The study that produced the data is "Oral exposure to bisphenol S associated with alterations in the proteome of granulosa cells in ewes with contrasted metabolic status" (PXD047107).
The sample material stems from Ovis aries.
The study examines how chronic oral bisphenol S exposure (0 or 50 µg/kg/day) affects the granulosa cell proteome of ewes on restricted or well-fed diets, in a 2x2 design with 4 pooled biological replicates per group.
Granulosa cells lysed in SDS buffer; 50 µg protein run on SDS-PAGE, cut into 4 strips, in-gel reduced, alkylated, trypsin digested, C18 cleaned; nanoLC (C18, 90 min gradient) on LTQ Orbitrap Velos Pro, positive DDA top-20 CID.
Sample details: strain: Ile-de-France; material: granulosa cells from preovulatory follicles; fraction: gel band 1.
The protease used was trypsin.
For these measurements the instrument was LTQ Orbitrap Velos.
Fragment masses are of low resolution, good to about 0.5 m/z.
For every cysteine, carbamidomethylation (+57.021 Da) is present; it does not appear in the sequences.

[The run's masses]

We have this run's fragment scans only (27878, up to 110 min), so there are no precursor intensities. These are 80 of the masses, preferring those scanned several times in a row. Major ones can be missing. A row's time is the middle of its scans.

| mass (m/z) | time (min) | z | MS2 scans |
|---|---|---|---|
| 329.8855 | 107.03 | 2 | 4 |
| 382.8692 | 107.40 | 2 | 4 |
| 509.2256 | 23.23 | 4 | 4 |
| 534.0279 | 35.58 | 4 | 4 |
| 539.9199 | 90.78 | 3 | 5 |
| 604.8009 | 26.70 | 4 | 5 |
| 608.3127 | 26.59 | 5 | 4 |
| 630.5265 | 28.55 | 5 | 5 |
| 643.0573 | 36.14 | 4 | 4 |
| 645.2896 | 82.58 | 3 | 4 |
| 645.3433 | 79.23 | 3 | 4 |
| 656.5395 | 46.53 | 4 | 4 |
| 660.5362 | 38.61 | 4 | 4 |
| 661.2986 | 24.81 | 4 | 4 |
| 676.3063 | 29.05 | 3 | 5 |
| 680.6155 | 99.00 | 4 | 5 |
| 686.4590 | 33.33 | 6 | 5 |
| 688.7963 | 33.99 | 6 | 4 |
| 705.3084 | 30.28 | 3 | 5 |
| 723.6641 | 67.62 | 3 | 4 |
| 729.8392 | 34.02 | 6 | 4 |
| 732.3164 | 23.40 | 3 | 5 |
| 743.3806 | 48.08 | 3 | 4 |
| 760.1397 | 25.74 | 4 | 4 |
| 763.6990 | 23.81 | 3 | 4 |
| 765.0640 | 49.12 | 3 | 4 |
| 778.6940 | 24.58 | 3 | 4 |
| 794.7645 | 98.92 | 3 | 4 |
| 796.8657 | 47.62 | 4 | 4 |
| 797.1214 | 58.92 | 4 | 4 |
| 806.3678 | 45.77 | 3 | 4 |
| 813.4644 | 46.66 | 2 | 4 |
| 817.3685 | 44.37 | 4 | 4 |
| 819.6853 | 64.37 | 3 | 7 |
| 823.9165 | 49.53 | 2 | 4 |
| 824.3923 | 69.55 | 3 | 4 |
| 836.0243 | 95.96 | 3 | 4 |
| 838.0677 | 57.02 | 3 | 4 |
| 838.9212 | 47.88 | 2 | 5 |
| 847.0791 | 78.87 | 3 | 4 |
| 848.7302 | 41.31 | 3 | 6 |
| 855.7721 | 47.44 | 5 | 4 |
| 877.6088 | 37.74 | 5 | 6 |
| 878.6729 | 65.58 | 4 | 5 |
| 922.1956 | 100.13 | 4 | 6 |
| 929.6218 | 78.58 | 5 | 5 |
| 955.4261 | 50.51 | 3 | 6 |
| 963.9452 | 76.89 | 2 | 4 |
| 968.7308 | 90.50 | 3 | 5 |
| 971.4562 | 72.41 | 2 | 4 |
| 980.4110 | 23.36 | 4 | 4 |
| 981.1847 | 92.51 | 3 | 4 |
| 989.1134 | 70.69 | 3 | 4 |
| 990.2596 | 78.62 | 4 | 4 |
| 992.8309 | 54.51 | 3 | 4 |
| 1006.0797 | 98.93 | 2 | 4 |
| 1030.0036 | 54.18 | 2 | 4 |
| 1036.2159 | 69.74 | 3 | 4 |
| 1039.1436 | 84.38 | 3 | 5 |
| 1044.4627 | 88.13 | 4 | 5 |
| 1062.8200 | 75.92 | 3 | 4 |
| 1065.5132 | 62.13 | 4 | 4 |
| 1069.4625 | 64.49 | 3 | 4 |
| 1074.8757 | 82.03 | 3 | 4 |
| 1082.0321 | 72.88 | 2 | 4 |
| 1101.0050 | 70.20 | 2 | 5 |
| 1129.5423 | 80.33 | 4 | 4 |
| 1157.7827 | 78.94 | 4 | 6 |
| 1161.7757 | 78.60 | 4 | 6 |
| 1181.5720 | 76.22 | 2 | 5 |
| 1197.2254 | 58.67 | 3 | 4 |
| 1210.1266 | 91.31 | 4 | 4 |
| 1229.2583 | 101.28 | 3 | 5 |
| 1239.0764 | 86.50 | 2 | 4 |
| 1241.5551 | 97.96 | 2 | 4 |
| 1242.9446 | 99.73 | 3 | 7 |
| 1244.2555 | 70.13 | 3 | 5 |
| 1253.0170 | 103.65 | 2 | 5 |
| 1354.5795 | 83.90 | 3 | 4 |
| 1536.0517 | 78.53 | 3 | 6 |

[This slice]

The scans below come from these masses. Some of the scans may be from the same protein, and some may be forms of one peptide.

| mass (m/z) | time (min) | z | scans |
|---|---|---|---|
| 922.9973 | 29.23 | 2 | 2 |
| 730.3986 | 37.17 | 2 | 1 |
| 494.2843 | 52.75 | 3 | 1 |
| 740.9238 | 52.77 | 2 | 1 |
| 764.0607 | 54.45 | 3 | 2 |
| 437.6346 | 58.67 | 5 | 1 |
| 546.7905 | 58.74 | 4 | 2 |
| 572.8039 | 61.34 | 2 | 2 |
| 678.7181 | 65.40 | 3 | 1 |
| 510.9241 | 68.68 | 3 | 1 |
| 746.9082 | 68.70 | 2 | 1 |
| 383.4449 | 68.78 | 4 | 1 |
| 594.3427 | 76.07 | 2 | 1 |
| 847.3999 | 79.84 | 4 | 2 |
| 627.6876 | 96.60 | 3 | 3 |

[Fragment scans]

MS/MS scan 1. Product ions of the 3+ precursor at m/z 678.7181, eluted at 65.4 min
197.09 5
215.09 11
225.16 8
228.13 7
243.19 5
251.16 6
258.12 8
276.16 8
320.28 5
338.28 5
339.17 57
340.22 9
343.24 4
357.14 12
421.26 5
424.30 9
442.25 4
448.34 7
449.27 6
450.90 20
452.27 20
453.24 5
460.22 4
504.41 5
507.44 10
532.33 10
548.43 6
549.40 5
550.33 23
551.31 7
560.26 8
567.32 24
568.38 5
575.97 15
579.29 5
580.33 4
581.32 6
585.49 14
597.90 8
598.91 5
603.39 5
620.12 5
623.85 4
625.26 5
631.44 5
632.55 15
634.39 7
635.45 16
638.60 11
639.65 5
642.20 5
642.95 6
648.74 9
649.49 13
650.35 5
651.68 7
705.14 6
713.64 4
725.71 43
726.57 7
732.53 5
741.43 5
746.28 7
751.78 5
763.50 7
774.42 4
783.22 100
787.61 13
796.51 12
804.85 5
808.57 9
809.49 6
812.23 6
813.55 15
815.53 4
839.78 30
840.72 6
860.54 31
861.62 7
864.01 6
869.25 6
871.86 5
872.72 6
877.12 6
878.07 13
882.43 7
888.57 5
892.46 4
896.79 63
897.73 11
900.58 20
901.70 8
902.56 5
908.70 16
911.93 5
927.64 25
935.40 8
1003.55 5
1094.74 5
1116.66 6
Best hit: ELNLDVSIHLPSRNSLVK
Estimated confidence: firm
Protein: Complement C3 (JEQ12_016412, A0A836AC75)
Fragment ions: y8 at 900.58, y9²⁺ +L at 507.44, y10²⁺ +H at 575.97, y11²⁺ +I at 632.55, y13²⁺ +VS at 725.71, y14²⁺ +D at 783.22, y15²⁺ +L at 839.78, y16²⁺ +N at 896.79, b2 +EL at 243.19, b3 +N at 357.14, b5 +LD at 585.49, b2-H2O at 225.16, b4-H2O at 452.27, a2 at 215.09, y5 or y15³⁺ at 560.26, y8 iso1 at 901.70

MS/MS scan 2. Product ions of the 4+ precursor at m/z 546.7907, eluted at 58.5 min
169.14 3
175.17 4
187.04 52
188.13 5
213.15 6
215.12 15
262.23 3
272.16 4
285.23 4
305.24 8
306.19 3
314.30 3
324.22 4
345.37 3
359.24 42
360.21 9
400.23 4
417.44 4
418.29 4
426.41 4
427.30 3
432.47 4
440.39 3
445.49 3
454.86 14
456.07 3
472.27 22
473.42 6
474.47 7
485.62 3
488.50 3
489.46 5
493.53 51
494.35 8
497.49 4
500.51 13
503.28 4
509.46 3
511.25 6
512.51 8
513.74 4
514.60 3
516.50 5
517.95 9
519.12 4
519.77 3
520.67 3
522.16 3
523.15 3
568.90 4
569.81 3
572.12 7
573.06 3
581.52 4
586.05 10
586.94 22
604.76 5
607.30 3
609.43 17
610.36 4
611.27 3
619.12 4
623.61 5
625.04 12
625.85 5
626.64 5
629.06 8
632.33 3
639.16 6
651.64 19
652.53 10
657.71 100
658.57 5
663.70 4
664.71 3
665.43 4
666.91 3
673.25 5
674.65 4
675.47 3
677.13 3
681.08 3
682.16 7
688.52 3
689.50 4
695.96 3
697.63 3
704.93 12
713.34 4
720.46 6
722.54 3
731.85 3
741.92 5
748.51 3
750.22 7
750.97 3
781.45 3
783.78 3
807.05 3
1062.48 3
Best hit: DVPDHKELNLDVSIHLPSR
Estimated confidence: firm
Protein: Complement C3 (JEQ12_016412, A0A836AC75)
Fragment ions: y1 +R at 175.17, y2 +S at 262.23, y3 +P at 359.24, y4 +L at 472.27, y5 +H at 609.43, y6 +I at 722.54, y8²⁺ +VS at 454.86, y15³⁺ at 586.94, y16³⁺ +D at 625.04, y17³⁺ +P at 657.71, b2 +DV at 215.12, y17-H2O³⁺ at 651.64, a2 at 187.04, y3 iso1 at 360.21, y4 iso1 at 473.42, y5 iso1 at 610.36

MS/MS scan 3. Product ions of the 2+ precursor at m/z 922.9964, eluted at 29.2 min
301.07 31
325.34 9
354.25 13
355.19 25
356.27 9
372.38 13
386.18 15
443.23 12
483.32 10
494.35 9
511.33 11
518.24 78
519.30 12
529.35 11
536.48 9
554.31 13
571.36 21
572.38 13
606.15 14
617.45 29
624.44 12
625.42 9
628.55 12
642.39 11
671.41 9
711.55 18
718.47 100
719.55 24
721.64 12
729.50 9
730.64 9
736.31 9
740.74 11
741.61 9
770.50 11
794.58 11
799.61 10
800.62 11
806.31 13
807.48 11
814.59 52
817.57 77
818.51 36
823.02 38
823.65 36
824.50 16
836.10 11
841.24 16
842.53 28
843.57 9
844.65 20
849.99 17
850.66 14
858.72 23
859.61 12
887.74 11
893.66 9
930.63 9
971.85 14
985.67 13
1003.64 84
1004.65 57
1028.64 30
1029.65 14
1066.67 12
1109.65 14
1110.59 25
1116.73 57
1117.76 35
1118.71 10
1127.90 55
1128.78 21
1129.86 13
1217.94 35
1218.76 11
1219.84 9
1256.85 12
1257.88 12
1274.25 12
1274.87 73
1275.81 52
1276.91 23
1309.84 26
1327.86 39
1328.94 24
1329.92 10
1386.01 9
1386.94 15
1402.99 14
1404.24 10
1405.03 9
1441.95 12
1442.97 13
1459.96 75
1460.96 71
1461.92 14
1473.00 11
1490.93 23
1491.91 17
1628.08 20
Best hit: AEGKGQGTLSVVTVYHAK
Estimated confidence: firm
Protein: Complement C3 (JEQ12_016412, A0A836AC75)
Fragment ions: y3 +HAK at 355.19, y4 +Y at 518.24, y5 +V at 617.45, y6 +T at 718.47, y7 +V at 817.57, y9 +SV at 1003.64, y10 +L at 1116.73, y11 +T at 1217.94, y12 +G at 1274.87, y13 +Q at 1402.99, y14 +G at 1459.96, y14²⁺ at 730.64, y15²⁺ +K at 794.58, y16²⁺ +G at 823.02, y17²⁺ +E at 887.74, b4 at 386.18, b5 +G at 443.23, b6 +Q at 571.36, b7 +G at 628.55, b8 +T at 729.50, b9 +L at 842.53, b11 +SV at 1028.64, b14 +VTV at 1327.86, b15 +Y at 1490.93, y9-H2O at 985.67, b6-NH3 at 554.31, b12-H2O at 1109.65, b14-H2O at 1309.84, y3 iso1 at 356.27, y4 iso1 at 519.30, y6 iso1 at 719.55, y7 iso1 at 818.51, b9 iso1 at 843.57, y9 iso1 at 1004.65, b11 iso1 at 1029.65, y10 iso1 at 1117.76, y11 iso1 at 1218.76, y12 iso1 at 1275.81, b14 iso1 at 1328.94, y14 iso1 at 1460.96, b15 iso1 at 1491.91

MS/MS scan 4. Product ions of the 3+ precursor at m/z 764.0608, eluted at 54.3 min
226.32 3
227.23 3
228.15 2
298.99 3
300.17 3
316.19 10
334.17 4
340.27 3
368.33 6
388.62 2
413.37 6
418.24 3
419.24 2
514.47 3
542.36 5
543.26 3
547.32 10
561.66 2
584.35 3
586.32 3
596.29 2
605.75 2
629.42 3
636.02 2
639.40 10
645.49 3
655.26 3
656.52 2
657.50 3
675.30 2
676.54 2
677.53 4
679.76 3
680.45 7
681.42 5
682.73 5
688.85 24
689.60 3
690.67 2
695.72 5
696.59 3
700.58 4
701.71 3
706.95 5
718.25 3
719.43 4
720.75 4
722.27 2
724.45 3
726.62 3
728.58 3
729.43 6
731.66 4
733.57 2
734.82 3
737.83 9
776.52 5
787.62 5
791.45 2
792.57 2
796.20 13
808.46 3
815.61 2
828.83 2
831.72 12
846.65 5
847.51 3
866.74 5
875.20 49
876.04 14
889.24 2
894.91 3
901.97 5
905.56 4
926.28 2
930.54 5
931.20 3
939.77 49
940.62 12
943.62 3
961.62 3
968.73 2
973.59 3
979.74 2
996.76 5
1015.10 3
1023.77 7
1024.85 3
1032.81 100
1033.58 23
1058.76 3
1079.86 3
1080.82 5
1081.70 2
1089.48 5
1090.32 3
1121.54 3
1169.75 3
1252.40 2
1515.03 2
Best hit: ILWESASLLRSEETKENER
Estimated confidence: firm
Protein: Complement C3 (JEQ12_016412, A0A836AC75)
Fragment ions: y3 +NER at 418.24, y4 +E at 547.32, y5 +K at 675.30, y6 +T at 776.52, y7 +E at 905.56, y9 +SE at 1121.54, y10²⁺ +R at 639.40, y13²⁺ +SLL at 796.20, y14²⁺ +A at 831.72, y15²⁺ +S at 875.20, y16²⁺ +E at 939.77, y17²⁺ +W at 1032.81, y17³⁺ at 688.85, b2 +IL at 227.23, b3 +W at 413.37, b4 +E at 542.36, b5 +S at 629.42, b6 +A at 700.58, b10 at 1169.75

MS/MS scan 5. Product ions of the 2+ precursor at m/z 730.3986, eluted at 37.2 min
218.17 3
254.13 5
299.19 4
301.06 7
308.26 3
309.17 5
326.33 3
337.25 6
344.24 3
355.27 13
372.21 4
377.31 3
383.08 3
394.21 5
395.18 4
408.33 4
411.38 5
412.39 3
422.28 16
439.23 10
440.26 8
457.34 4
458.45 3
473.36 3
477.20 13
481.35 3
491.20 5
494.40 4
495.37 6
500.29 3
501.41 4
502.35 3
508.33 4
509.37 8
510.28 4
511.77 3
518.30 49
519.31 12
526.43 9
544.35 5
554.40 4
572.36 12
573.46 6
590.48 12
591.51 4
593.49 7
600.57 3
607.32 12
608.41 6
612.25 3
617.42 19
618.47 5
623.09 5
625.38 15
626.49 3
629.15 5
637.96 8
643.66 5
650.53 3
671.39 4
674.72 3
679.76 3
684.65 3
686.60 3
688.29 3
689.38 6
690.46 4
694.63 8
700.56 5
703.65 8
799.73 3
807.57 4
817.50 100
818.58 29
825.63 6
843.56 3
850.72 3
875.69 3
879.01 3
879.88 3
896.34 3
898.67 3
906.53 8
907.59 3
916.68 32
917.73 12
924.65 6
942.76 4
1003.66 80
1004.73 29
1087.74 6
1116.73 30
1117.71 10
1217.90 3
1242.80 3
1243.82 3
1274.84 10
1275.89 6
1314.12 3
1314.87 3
Compared with scan 3, the neutral mass is about 385.20 Da lighter. Shared peaks include that scan's y3, y4, y5, y7, y9, y10 and y12. Shifted by that mass: that scan's b8 to 344.24 (b4 here), b9 to 457.34 (b5 here).
Best hit: GQGTLSVVTVYHAK
Estimated confidence: firm
Protein: Complement C3 (JEQ12_016412, A0A836AC75)
Fragment ions: y2 +AK at 218.17, y3 +H at 355.27, y4 +Y at 518.30, y5 +V at 617.42, y7 +VT at 817.50, y8 +V at 916.68, y9 +S at 1003.66, y10 +L at 1116.73, y12 +GT at 1274.84, b4 at 344.24, b5 +L at 457.34, b6 +S at 544.35, b9 +VVT at 843.56, b12 +VYH at 1242.80, y3-H2O at 337.25, y8-H2O at 898.67, b5-H2O at 439.23, b6-H2O at 526.43, b7-H2O at 625.38, b10-H2O at 924.65, b11-H2O at 1087.74, y4 iso1 at 519.31, y5 iso1 at 618.47, b7-H2O iso1 at 626.49, y7 iso1 at 818.58, y8 iso1 at 917.73, y9 iso1 at 1004.73, y10 iso1 at 1117.71, y12 iso1 at 1275.89

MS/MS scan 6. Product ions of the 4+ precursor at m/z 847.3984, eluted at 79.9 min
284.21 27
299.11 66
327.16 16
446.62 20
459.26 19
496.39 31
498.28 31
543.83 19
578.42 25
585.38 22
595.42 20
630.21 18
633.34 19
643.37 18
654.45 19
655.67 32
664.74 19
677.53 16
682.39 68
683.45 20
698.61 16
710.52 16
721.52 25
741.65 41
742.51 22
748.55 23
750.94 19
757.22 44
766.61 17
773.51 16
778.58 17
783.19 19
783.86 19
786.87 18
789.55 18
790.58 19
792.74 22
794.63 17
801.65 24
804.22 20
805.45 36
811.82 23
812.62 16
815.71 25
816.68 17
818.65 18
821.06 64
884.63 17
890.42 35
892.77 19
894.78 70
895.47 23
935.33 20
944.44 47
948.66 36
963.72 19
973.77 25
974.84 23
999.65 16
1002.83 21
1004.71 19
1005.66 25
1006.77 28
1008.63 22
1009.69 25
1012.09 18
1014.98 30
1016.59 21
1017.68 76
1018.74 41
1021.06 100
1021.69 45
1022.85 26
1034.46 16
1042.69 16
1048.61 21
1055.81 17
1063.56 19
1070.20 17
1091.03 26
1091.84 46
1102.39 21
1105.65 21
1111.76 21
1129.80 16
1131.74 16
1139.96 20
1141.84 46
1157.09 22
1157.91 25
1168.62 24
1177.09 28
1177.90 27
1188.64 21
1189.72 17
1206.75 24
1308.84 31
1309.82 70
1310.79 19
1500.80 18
Best hit: YYGGGYGSTQATFM[+15.9949]VFQALAQYQKDVPDHK
Estimated confidence: firm
Protein: Complement C3 (JEQ12_016412, A0A836AC75)
Fragment ions: y2 +HK at 284.21, y4 +PD at 496.39, y5 +V at 595.42, y6 +D at 710.52, y13²⁺ at 757.22, y14²⁺ +Q at 821.06, y15²⁺ +F at 894.78, y16²⁺ +V at 944.44, y17²⁺ +M[+15.9949] at 1017.68, y18²⁺ +F at 1091.03, y19²⁺ +T at 1141.84, y20²⁺ +A at 1177.09, b2 +YY at 327.16, b5 +GGG at 498.28, b8 +YGS at 805.45, b10 +TQ at 1034.46, b11 +A at 1105.65, b12 +T at 1206.75, b14 +FM[+15.9949] at 1500.80, b18²⁺ at 973.77, y5-NH3 at 578.42, b6-H2O at 643.37, b10-H2O at 1016.59, b12-H2O at 1188.64, a2 at 299.11, y28³⁺ or b19-H2O²⁺ at 1021.06, y9 or b21²⁺ at 1129.80, b12-H2O iso1 at 1189.72

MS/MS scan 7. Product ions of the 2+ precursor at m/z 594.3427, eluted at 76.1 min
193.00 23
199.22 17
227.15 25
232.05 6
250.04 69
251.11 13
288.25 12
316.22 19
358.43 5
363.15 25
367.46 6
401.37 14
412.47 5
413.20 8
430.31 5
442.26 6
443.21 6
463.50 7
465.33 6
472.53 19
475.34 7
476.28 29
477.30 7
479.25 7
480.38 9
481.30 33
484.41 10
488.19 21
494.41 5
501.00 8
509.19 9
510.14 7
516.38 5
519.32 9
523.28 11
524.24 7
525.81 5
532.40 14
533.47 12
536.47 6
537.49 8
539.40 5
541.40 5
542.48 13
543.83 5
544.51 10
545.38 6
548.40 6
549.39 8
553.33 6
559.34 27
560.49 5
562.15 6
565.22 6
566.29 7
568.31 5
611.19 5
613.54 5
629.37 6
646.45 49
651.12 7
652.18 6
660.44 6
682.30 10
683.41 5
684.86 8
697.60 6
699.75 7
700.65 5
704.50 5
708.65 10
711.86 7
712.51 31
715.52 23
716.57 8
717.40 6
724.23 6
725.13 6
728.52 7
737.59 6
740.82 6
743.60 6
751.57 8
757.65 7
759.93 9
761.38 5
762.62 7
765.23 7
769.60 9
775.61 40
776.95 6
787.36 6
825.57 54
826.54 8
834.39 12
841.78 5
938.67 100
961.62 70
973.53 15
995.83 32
Against scan 4, this peptide measures about 1102.49 Da lighter. The peaks in common include scan 4's b2, b3 and b4. Moved by the same mass, divided by the ion's charge: that scan's y17²⁺ to 481.30 (y8²⁺ here).
Best hit: ILWESASLLR
Estimated confidence: firm
Protein: Complement C3 (JEQ12_016412, A0A836AC75)
Fragment ions: y2 +LR at 288.25, y3 +L at 401.37, y4 +S at 488.19, y5 +A at 559.34, y6 +S at 646.45, y7 +E at 775.61, y8 +W at 961.62, y8²⁺ at 481.30, b2 +IL at 227.15, b3 +W at 413.20, b4 +E at 542.48, b7 +SAS at 787.36, y5-H2O at 541.40, b6-H2O at 682.30, a2 at 199.22, y5 iso1 at 560.49, b6-H2O iso1 at 683.41

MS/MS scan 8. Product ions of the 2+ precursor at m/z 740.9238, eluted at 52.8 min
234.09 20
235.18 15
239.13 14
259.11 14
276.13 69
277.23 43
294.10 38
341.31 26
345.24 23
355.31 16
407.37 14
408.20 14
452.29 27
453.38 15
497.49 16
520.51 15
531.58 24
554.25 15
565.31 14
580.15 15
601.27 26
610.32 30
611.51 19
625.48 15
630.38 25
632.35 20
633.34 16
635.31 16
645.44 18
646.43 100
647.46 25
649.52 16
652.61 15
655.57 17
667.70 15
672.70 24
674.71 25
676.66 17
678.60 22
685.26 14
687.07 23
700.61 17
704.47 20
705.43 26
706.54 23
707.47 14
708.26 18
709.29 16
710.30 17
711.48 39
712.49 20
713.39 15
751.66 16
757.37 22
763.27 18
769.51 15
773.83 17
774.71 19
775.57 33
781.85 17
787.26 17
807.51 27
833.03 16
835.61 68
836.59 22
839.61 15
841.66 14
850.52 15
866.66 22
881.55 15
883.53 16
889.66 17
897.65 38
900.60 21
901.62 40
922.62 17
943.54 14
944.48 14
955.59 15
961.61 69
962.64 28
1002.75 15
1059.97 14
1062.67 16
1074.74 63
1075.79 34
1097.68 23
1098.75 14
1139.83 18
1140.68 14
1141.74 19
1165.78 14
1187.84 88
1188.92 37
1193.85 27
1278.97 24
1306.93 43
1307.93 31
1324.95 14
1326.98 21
Relative to scan 7, the neutral mass is about 293.16 Da heavier. The peaks in common include that scan's y6, y7 and y8. Moved by the same mass: that scan's b2 to 520.51 (b4 here), b3 to 706.54 (b5 here), b4 to 835.61 (b6 here).
Best hit: HRILWESASLLR
Estimated confidence: firm
Protein: Complement C3 (JEQ12_016412, A0A836AC75)
Fragment ions: y6 at 646.43, y7 +E at 775.57, y8 +W at 961.61, y9 +L at 1074.74, y10 +I at 1187.84, y11²⁺ +R at 672.70, b3 +HRI at 407.37, b4 +L at 520.51, b5 +W at 706.54, b6 +E at 835.61, b7 +S at 922.62, b10 +ASL at 1193.85, b11 +L at 1306.93, b9-H2O at 1062.67, a5 at 678.60, y6 iso1 at 647.46, b5 iso1 at 707.47, b6 iso1 at 836.59, y8 iso1 at 962.64, y9 iso1 at 1075.79, y10 iso1 at 1188.92, b11 iso1 at 1307.93

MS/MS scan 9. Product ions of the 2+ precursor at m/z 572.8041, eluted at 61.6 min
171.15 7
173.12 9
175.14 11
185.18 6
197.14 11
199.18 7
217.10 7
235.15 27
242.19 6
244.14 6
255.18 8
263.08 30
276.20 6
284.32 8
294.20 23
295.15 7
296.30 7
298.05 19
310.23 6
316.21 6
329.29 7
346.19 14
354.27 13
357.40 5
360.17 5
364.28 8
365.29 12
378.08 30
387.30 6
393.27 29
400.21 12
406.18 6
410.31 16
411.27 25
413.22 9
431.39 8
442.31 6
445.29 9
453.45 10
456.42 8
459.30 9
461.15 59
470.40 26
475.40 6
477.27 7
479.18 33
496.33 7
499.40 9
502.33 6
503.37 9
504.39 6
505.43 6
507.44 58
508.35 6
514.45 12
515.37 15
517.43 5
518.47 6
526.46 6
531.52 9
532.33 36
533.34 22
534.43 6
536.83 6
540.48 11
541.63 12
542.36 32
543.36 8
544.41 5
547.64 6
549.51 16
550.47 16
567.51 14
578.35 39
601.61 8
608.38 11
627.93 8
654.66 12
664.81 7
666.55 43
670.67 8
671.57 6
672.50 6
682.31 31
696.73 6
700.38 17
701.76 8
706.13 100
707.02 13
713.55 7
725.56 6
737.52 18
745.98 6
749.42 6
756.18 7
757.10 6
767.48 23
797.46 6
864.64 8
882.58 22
Best hit: DFDTVPPVVR
Estimated confidence: firm
Protein: Complement C3 (JEQ12_016412, A0A836AC75)
Fragment ions: y1 +R at 175.14, y4 +PVV at 470.40, y5 +P at 567.51, y6 +V at 666.55, y7 +T at 767.48, y8 +D at 882.58, y9²⁺ +F at 515.37, b2 +DF at 263.08, b3 +D at 378.08, b4 +T at 479.18, b5 +V at 578.35, y7-H2O at 749.42, b3-H2O at 360.17, b4-H2O at 461.15, a2 at 235.15

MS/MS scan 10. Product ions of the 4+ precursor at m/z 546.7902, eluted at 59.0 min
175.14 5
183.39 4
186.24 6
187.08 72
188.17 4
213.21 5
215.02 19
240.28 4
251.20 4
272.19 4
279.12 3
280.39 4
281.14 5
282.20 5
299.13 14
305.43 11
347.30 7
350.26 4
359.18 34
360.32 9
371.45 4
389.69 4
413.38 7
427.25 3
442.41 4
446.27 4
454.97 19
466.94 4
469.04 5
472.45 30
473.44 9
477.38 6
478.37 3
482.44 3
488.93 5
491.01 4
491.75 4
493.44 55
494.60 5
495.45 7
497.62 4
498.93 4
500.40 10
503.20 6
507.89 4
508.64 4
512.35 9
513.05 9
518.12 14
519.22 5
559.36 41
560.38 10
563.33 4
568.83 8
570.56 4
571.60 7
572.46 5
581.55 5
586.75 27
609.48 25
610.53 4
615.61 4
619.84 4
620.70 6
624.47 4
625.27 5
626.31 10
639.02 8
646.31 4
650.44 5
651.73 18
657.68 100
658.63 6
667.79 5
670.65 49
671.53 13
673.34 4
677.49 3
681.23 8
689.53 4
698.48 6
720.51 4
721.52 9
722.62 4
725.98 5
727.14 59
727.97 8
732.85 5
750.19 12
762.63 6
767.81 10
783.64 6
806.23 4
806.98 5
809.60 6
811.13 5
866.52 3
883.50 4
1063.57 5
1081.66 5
Same precursor as scan 2. The peaks in common include that scan's b2, y1, y3, y4, y5, y8²⁺, y15³⁺ and y17³⁺.
Best hit: DVPDHKELNLDVSIHLPSR
Estimated confidence: firm
Protein: Complement C3 (JEQ12_016412, A0A836AC75)
Fragment ions: y1 +R at 175.14, y3 +PS at 359.18, y4 +L at 472.45, y5 +H at 609.48, y5²⁺ at 305.43, y7 +SI at 809.60, y8²⁺ +V at 454.97, y9²⁺ +D at 512.35, y11²⁺ +NL at 626.31, y15³⁺ at 586.75, y17³⁺ +PD at 657.68, b2 +DV at 215.02, b4 +PD at 427.25, b11²⁺ at 639.02, b18³⁺ at 670.65, a2 at 187.08, y3 iso1 at 360.32, y4 iso1 at 473.44, y5 iso1 at 610.53

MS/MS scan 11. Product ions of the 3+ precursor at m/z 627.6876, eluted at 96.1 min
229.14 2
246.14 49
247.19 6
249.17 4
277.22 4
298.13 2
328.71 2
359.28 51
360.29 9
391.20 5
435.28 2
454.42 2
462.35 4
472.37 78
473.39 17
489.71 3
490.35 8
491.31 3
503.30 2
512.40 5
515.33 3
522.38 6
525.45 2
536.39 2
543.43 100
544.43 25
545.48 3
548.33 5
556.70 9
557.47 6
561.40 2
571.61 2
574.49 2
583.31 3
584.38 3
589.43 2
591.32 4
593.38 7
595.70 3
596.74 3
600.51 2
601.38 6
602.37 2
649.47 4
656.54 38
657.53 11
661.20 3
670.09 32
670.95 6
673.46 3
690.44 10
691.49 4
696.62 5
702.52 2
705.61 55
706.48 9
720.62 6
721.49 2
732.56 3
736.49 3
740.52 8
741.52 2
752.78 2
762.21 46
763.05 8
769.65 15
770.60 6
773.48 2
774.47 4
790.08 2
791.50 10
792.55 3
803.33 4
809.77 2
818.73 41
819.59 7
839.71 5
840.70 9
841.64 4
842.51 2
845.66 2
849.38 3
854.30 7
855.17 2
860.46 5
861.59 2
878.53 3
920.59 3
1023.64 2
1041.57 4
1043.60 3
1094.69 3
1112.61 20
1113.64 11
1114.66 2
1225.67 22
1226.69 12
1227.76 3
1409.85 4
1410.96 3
Best hit: LYNVEATSYALLALLAR
Estimated confidence: firm
Protein: Complement C3 (JEQ12_016412, A0A836AC75)
Fragment ions: y2 +AR at 246.14, y3 +L at 359.28, y4 +L at 472.37, y5 +A at 543.43, y6 +L at 656.54, y7 +L at 769.65, y8 +A at 840.70, b2 +LY at 277.22, b3 +N at 391.20, b4 +V at 490.35, b6 +EA at 690.44, b7 +T at 791.50, b8 +S at 878.53, b9 +Y at 1041.57, b10 +A at 1112.61, b10²⁺ at 556.70, b11 +L at 1225.67, b12²⁺ +L at 670.09, b13 +A at 1409.85, b13²⁺ at 705.61, b14²⁺ +L at 762.21, b15²⁺ +L at 818.73, y4-H2O at 454.42, y5-H2O at 525.45, b5-H2O at 601.38, b7-H2O at 773.48, b7-NH3 at 774.47, b8-H2O at 860.46, y3 iso1 at 360.29, y4 iso1 at 473.39, b4 iso1 at 491.31, y5 iso1 at 544.43, y6 iso1 at 657.53, b6 iso1 at 691.49, y7 iso1 at 770.60, b7 iso1 at 792.55, y8 iso1 at 841.64, b8-H2O iso1 at 861.59, b10 iso1 at 1113.64, b11 iso1 at 1226.69, b13 iso1 at 1410.96

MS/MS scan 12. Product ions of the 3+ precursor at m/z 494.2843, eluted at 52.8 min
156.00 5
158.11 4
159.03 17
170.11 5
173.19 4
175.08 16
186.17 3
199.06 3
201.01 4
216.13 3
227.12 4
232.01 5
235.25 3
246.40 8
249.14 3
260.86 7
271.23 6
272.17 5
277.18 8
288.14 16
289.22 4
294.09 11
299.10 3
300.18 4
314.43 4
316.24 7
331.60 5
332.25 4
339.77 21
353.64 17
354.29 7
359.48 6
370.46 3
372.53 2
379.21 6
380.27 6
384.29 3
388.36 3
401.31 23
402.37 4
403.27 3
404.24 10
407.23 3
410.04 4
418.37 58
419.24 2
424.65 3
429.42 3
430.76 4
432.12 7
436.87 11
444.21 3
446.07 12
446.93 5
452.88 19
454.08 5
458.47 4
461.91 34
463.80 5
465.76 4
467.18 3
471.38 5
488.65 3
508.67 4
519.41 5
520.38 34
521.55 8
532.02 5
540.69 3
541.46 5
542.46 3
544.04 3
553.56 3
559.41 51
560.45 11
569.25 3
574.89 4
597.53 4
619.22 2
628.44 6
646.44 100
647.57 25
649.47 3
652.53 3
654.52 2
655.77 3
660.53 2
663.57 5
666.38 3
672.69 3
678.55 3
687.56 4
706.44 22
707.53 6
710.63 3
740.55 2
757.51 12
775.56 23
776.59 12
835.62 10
The same neutral mass as scan 8, in a different charge state and at about the same time. The peaks in common include scan 8's b3, b4, b5, b6, y6 and y7.
Best hit: HRILWESASLLR
Estimated confidence: firm
Protein: Complement C3 (JEQ12_016412, A0A836AC75)
Fragment ions: y1 +R at 175.08, y2 +L at 288.14, y3 +L at 401.31, y5 +AS at 559.41, y6 +S at 646.44, y7 +E at 775.56, b2 +HR at 294.09, b3 +I at 407.23, b4 +L at 520.38, b5 +W at 706.44, b6 +E at 835.62, b6²⁺ at 418.37, b7²⁺ +S at 461.91, b7-H2O²⁺ at 452.88, immonium W at 159.03, y3 iso1 at 402.37, b4 iso1 at 521.55, y5 iso1 at 560.45, y6 iso1 at 647.57, b5 iso1 at 707.53, y7 iso1 at 776.59

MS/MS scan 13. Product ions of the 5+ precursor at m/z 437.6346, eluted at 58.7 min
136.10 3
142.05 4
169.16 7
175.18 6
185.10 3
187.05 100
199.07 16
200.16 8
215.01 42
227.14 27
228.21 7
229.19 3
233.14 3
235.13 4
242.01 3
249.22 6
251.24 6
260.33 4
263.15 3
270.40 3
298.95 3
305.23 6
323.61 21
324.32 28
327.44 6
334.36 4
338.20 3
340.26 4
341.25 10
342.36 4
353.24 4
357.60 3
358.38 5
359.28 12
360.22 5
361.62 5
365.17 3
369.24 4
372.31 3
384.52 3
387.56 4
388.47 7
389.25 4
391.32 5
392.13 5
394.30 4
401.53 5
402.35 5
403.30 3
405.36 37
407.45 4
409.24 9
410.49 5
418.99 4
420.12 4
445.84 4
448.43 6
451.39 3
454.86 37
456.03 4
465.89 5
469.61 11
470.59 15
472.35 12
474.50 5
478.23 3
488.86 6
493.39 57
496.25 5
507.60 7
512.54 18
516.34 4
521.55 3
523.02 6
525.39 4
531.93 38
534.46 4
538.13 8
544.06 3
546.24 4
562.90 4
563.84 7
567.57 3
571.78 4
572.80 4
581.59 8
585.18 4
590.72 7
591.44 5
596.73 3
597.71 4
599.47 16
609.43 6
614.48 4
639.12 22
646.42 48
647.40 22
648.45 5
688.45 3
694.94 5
Same neutral mass as scan 2, in a different charge state and at about the same time. Shared peaks include scan 2's b2, y1, y3, y4, y5 and y8²⁺.
Best hit: DVPDHKELNLDVSIHLPSR
Estimated confidence: firm
Protein: Complement C3 (JEQ12_016412, A0A836AC75)
Fragment ions: y1 +R at 175.18, y3 +PS at 359.28, y4 +L at 472.35, y5 +H at 609.43, y7²⁺ +SI at 405.36, y8²⁺ +V at 454.86, y9²⁺ +D at 512.54, b2 +DV at 215.01, b10²⁺ at 581.59, b11²⁺ +D at 639.12, y3-H2O at 341.25, b4-H2O at 409.24, a2 at 187.05

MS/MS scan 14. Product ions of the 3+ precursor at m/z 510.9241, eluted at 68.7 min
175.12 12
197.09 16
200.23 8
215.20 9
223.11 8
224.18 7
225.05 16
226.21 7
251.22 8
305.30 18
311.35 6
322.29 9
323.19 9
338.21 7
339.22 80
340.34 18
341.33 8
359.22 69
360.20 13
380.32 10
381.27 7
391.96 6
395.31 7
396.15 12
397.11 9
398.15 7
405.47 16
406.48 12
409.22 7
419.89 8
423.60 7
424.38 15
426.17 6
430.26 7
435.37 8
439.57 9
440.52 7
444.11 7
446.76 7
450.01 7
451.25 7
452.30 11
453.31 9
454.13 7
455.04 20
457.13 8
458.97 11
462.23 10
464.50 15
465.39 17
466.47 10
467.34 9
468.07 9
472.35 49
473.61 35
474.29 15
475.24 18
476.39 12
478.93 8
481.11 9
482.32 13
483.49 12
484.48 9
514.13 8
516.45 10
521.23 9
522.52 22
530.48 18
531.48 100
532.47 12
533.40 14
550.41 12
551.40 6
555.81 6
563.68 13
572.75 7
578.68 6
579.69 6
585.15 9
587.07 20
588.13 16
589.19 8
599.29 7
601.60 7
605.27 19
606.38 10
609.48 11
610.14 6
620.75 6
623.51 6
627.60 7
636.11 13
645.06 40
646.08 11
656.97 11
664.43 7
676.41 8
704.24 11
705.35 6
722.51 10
Compared with scan 10, this peptide measures about 653.38 Da lighter. Recurring here: that scan's y1, y3, y4, y5 and y8²⁺.
Best hit: ELNLDVSIHLPSR with a calcium ion in place of two protons (+37.947 Da); the site is not settled
Estimated confidence: good
Protein: Complement C3 (JEQ12_016412, A0A836AC75)
Fragment ions: y1 +R at 175.12, y3 +PS at 359.22, y4 +L at 472.35, y5 +H at 609.48, y6 +I at 722.51, y8²⁺ +VS at 455.04, y9²⁺ +D[+37.9469] at 531.48, y11²⁺ +NL at 645.06, b9²⁺ at 530.48, b10²⁺ +L at 587.07, b3-H2O at 339.22, b4-H2O at 452.30, b5-H2O at 605.27, a2 at 215.20, y7²⁺ or b7²⁺ at 405.47, y3 iso1 at 360.20

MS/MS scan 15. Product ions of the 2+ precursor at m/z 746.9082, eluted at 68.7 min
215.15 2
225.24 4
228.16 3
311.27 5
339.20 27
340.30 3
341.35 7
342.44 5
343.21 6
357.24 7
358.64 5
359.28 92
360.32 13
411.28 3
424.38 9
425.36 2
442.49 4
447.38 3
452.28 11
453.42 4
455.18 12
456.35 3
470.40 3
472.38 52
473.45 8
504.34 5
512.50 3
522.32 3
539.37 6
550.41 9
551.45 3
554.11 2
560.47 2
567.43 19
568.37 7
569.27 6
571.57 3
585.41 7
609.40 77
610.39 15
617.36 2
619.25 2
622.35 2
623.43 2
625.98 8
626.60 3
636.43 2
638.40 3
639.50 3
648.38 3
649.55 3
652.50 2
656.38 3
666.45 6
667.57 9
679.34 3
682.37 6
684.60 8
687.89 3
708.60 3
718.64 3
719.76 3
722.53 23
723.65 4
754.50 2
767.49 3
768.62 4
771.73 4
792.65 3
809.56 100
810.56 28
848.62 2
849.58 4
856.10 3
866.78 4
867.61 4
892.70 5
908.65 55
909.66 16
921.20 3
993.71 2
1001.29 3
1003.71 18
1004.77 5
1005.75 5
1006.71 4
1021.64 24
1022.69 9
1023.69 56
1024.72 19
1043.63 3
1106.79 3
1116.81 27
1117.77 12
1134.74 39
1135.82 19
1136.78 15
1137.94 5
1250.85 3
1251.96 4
Against scan 14, the neutral mass is about 37.95 Da lighter. Recurring here: that scan's y3, y4, y5 and y6. Moved by the same mass, divided by the ion's charge: that scan's y11²⁺ to 625.98.
Best hit: ELNLDVSIHLPSR
Estimated confidence: firm
Protein: Complement C3 (JEQ12_016412, A0A836AC75)
Fragment ions: y3 +PSR at 359.28, y4 +L at 472.38, y5 +H at 609.40, y6 +I at 722.53, y7 +S at 809.56, y8 +V at 908.65, y9 +D at 1023.69, y10 +L at 1136.78, y11 +N at 1250.85, y11²⁺ at 625.98, b3 +ELN at 357.24, b4 +L at 470.40, b5 +D at 585.41, b9 at 1021.64, b10 +L at 1134.74, y3-H2O at 341.35, b2-H2O at 225.24, b3-H2O at 339.20, b4-H2O at 452.28, b5-H2O at 567.43, b6-H2O at 666.45, b7-NH3 at 754.50, b8-NH3 at 867.61, b9-H2O at 1003.71, b10-H2O at 1116.81, a2 at 215.15, y3 iso1 at 360.32, y4 iso1 at 473.45, y5 iso1 at 610.39, y6 iso1 at 723.65, y7 iso1 at 810.56, y8 iso1 at 909.66, b9-H2O iso1 at 1004.77, b9 iso1 at 1022.69, y9 iso1 at 1024.72, b10-H2O iso1 at 1117.77, b10 iso1 at 1135.82, y10 iso1 at 1137.94

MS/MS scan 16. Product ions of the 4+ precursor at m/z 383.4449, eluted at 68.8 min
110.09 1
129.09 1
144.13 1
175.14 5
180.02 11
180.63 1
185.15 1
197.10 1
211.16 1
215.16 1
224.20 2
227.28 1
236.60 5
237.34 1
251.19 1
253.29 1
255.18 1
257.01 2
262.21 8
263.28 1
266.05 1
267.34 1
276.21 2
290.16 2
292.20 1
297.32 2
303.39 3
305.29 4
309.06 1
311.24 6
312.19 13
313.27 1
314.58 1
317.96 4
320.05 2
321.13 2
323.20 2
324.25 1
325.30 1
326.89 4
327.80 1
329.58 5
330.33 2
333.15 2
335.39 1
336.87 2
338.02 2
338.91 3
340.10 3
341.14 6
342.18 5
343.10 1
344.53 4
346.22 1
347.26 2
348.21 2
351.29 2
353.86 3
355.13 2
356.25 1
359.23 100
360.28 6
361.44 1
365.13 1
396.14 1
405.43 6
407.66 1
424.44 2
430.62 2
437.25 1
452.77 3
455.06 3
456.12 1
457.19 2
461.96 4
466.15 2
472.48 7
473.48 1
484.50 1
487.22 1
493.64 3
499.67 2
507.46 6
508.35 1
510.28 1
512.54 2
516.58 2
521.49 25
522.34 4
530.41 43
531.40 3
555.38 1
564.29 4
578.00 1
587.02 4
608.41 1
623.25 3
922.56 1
Same neutral mass as scan 14, at another charge and at about the same time. The peaks in common include that scan's b9²⁺, b10²⁺, y1 and y3.
Best hit: ELNLDVSIHLPSR plus a calcium ion in place of two protons (+37.947 Da), site not determined
Estimated confidence: good
Protein: Complement C3 (JEQ12_016412, A0A836AC75)
Fragment ions: y1 +R at 175.14, y2 +S at 262.21, y3 +P at 359.23, y3²⁺ at 180.02, y5²⁺ +HL at 305.29, b5 at 623.25, b5²⁺ at 312.19, b9²⁺ at 530.41, b10²⁺ +L at 587.02, b8-H2O²⁺ at 452.77, b9-H2O²⁺ at 521.49, y3 iso1 at 360.28

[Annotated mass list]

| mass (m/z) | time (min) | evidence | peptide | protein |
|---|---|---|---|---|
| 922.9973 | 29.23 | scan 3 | AEGKGQGTLSVVTVYHAK | Complement C3 (A0A836AC75) |
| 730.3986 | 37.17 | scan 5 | GQGTLSVVTVYHAK | Complement C3 (A0A836AC75) |
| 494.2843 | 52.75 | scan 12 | HRILWESASLLR | Complement C3 (A0A836AC75) |
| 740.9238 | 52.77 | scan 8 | HRILWESASLLR | Complement C3 (A0A836AC75) |
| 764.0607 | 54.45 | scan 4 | ILWESASLLRSEETKENER | Complement C3 (A0A836AC75) |
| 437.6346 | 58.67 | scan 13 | DVPDHKELNLDVSIHLPSR | Complement C3 (A0A836AC75) |
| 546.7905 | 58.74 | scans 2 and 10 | DVPDHKELNLDVSIHLPSR | Complement C3 (A0A836AC75) |
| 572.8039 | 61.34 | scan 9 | DFDTVPPVVR | Complement C3 (A0A836AC75) |
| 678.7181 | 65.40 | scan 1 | ELNLDVSIHLPSRNSLVK | Complement C3 (A0A836AC75) |
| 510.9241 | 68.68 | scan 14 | ELNLDVSIHLPSR plus a calcium ion in place of two protons (+37.947 Da), site not determined | Complement C3 (A0A836AC75) |
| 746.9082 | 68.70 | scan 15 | ELNLDVSIHLPSR | Complement C3 (A0A836AC75) |
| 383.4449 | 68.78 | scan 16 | ELNLDVSIHLPSR, carrying a calcium ion in place of two protons (+37.947 Da) at an undetermined site | Complement C3 (A0A836AC75) |
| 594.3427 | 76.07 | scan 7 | ILWESASLLR | Complement C3 (A0A836AC75) |
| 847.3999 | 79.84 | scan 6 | YYGGGYGSTQATFM[+15.9949]VFQALAQYQKDVPDHK | Complement C3 (A0A836AC75) |
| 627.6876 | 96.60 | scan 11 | LYNVEATSYALLALLAR | Complement C3 (A0A836AC75) |

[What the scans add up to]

- Scans 1, 2, 3, 4, 5, 6, 7, 8, 9, 10, 11, 12, 13, 14, 15 and 16: 11 peptides of Complement C3 (JEQ12_016412, A0A836AC75). These scans cover residues 1201-1217, 1219-1228, 1235-1303 and 1308-1325 of its 1769 residues.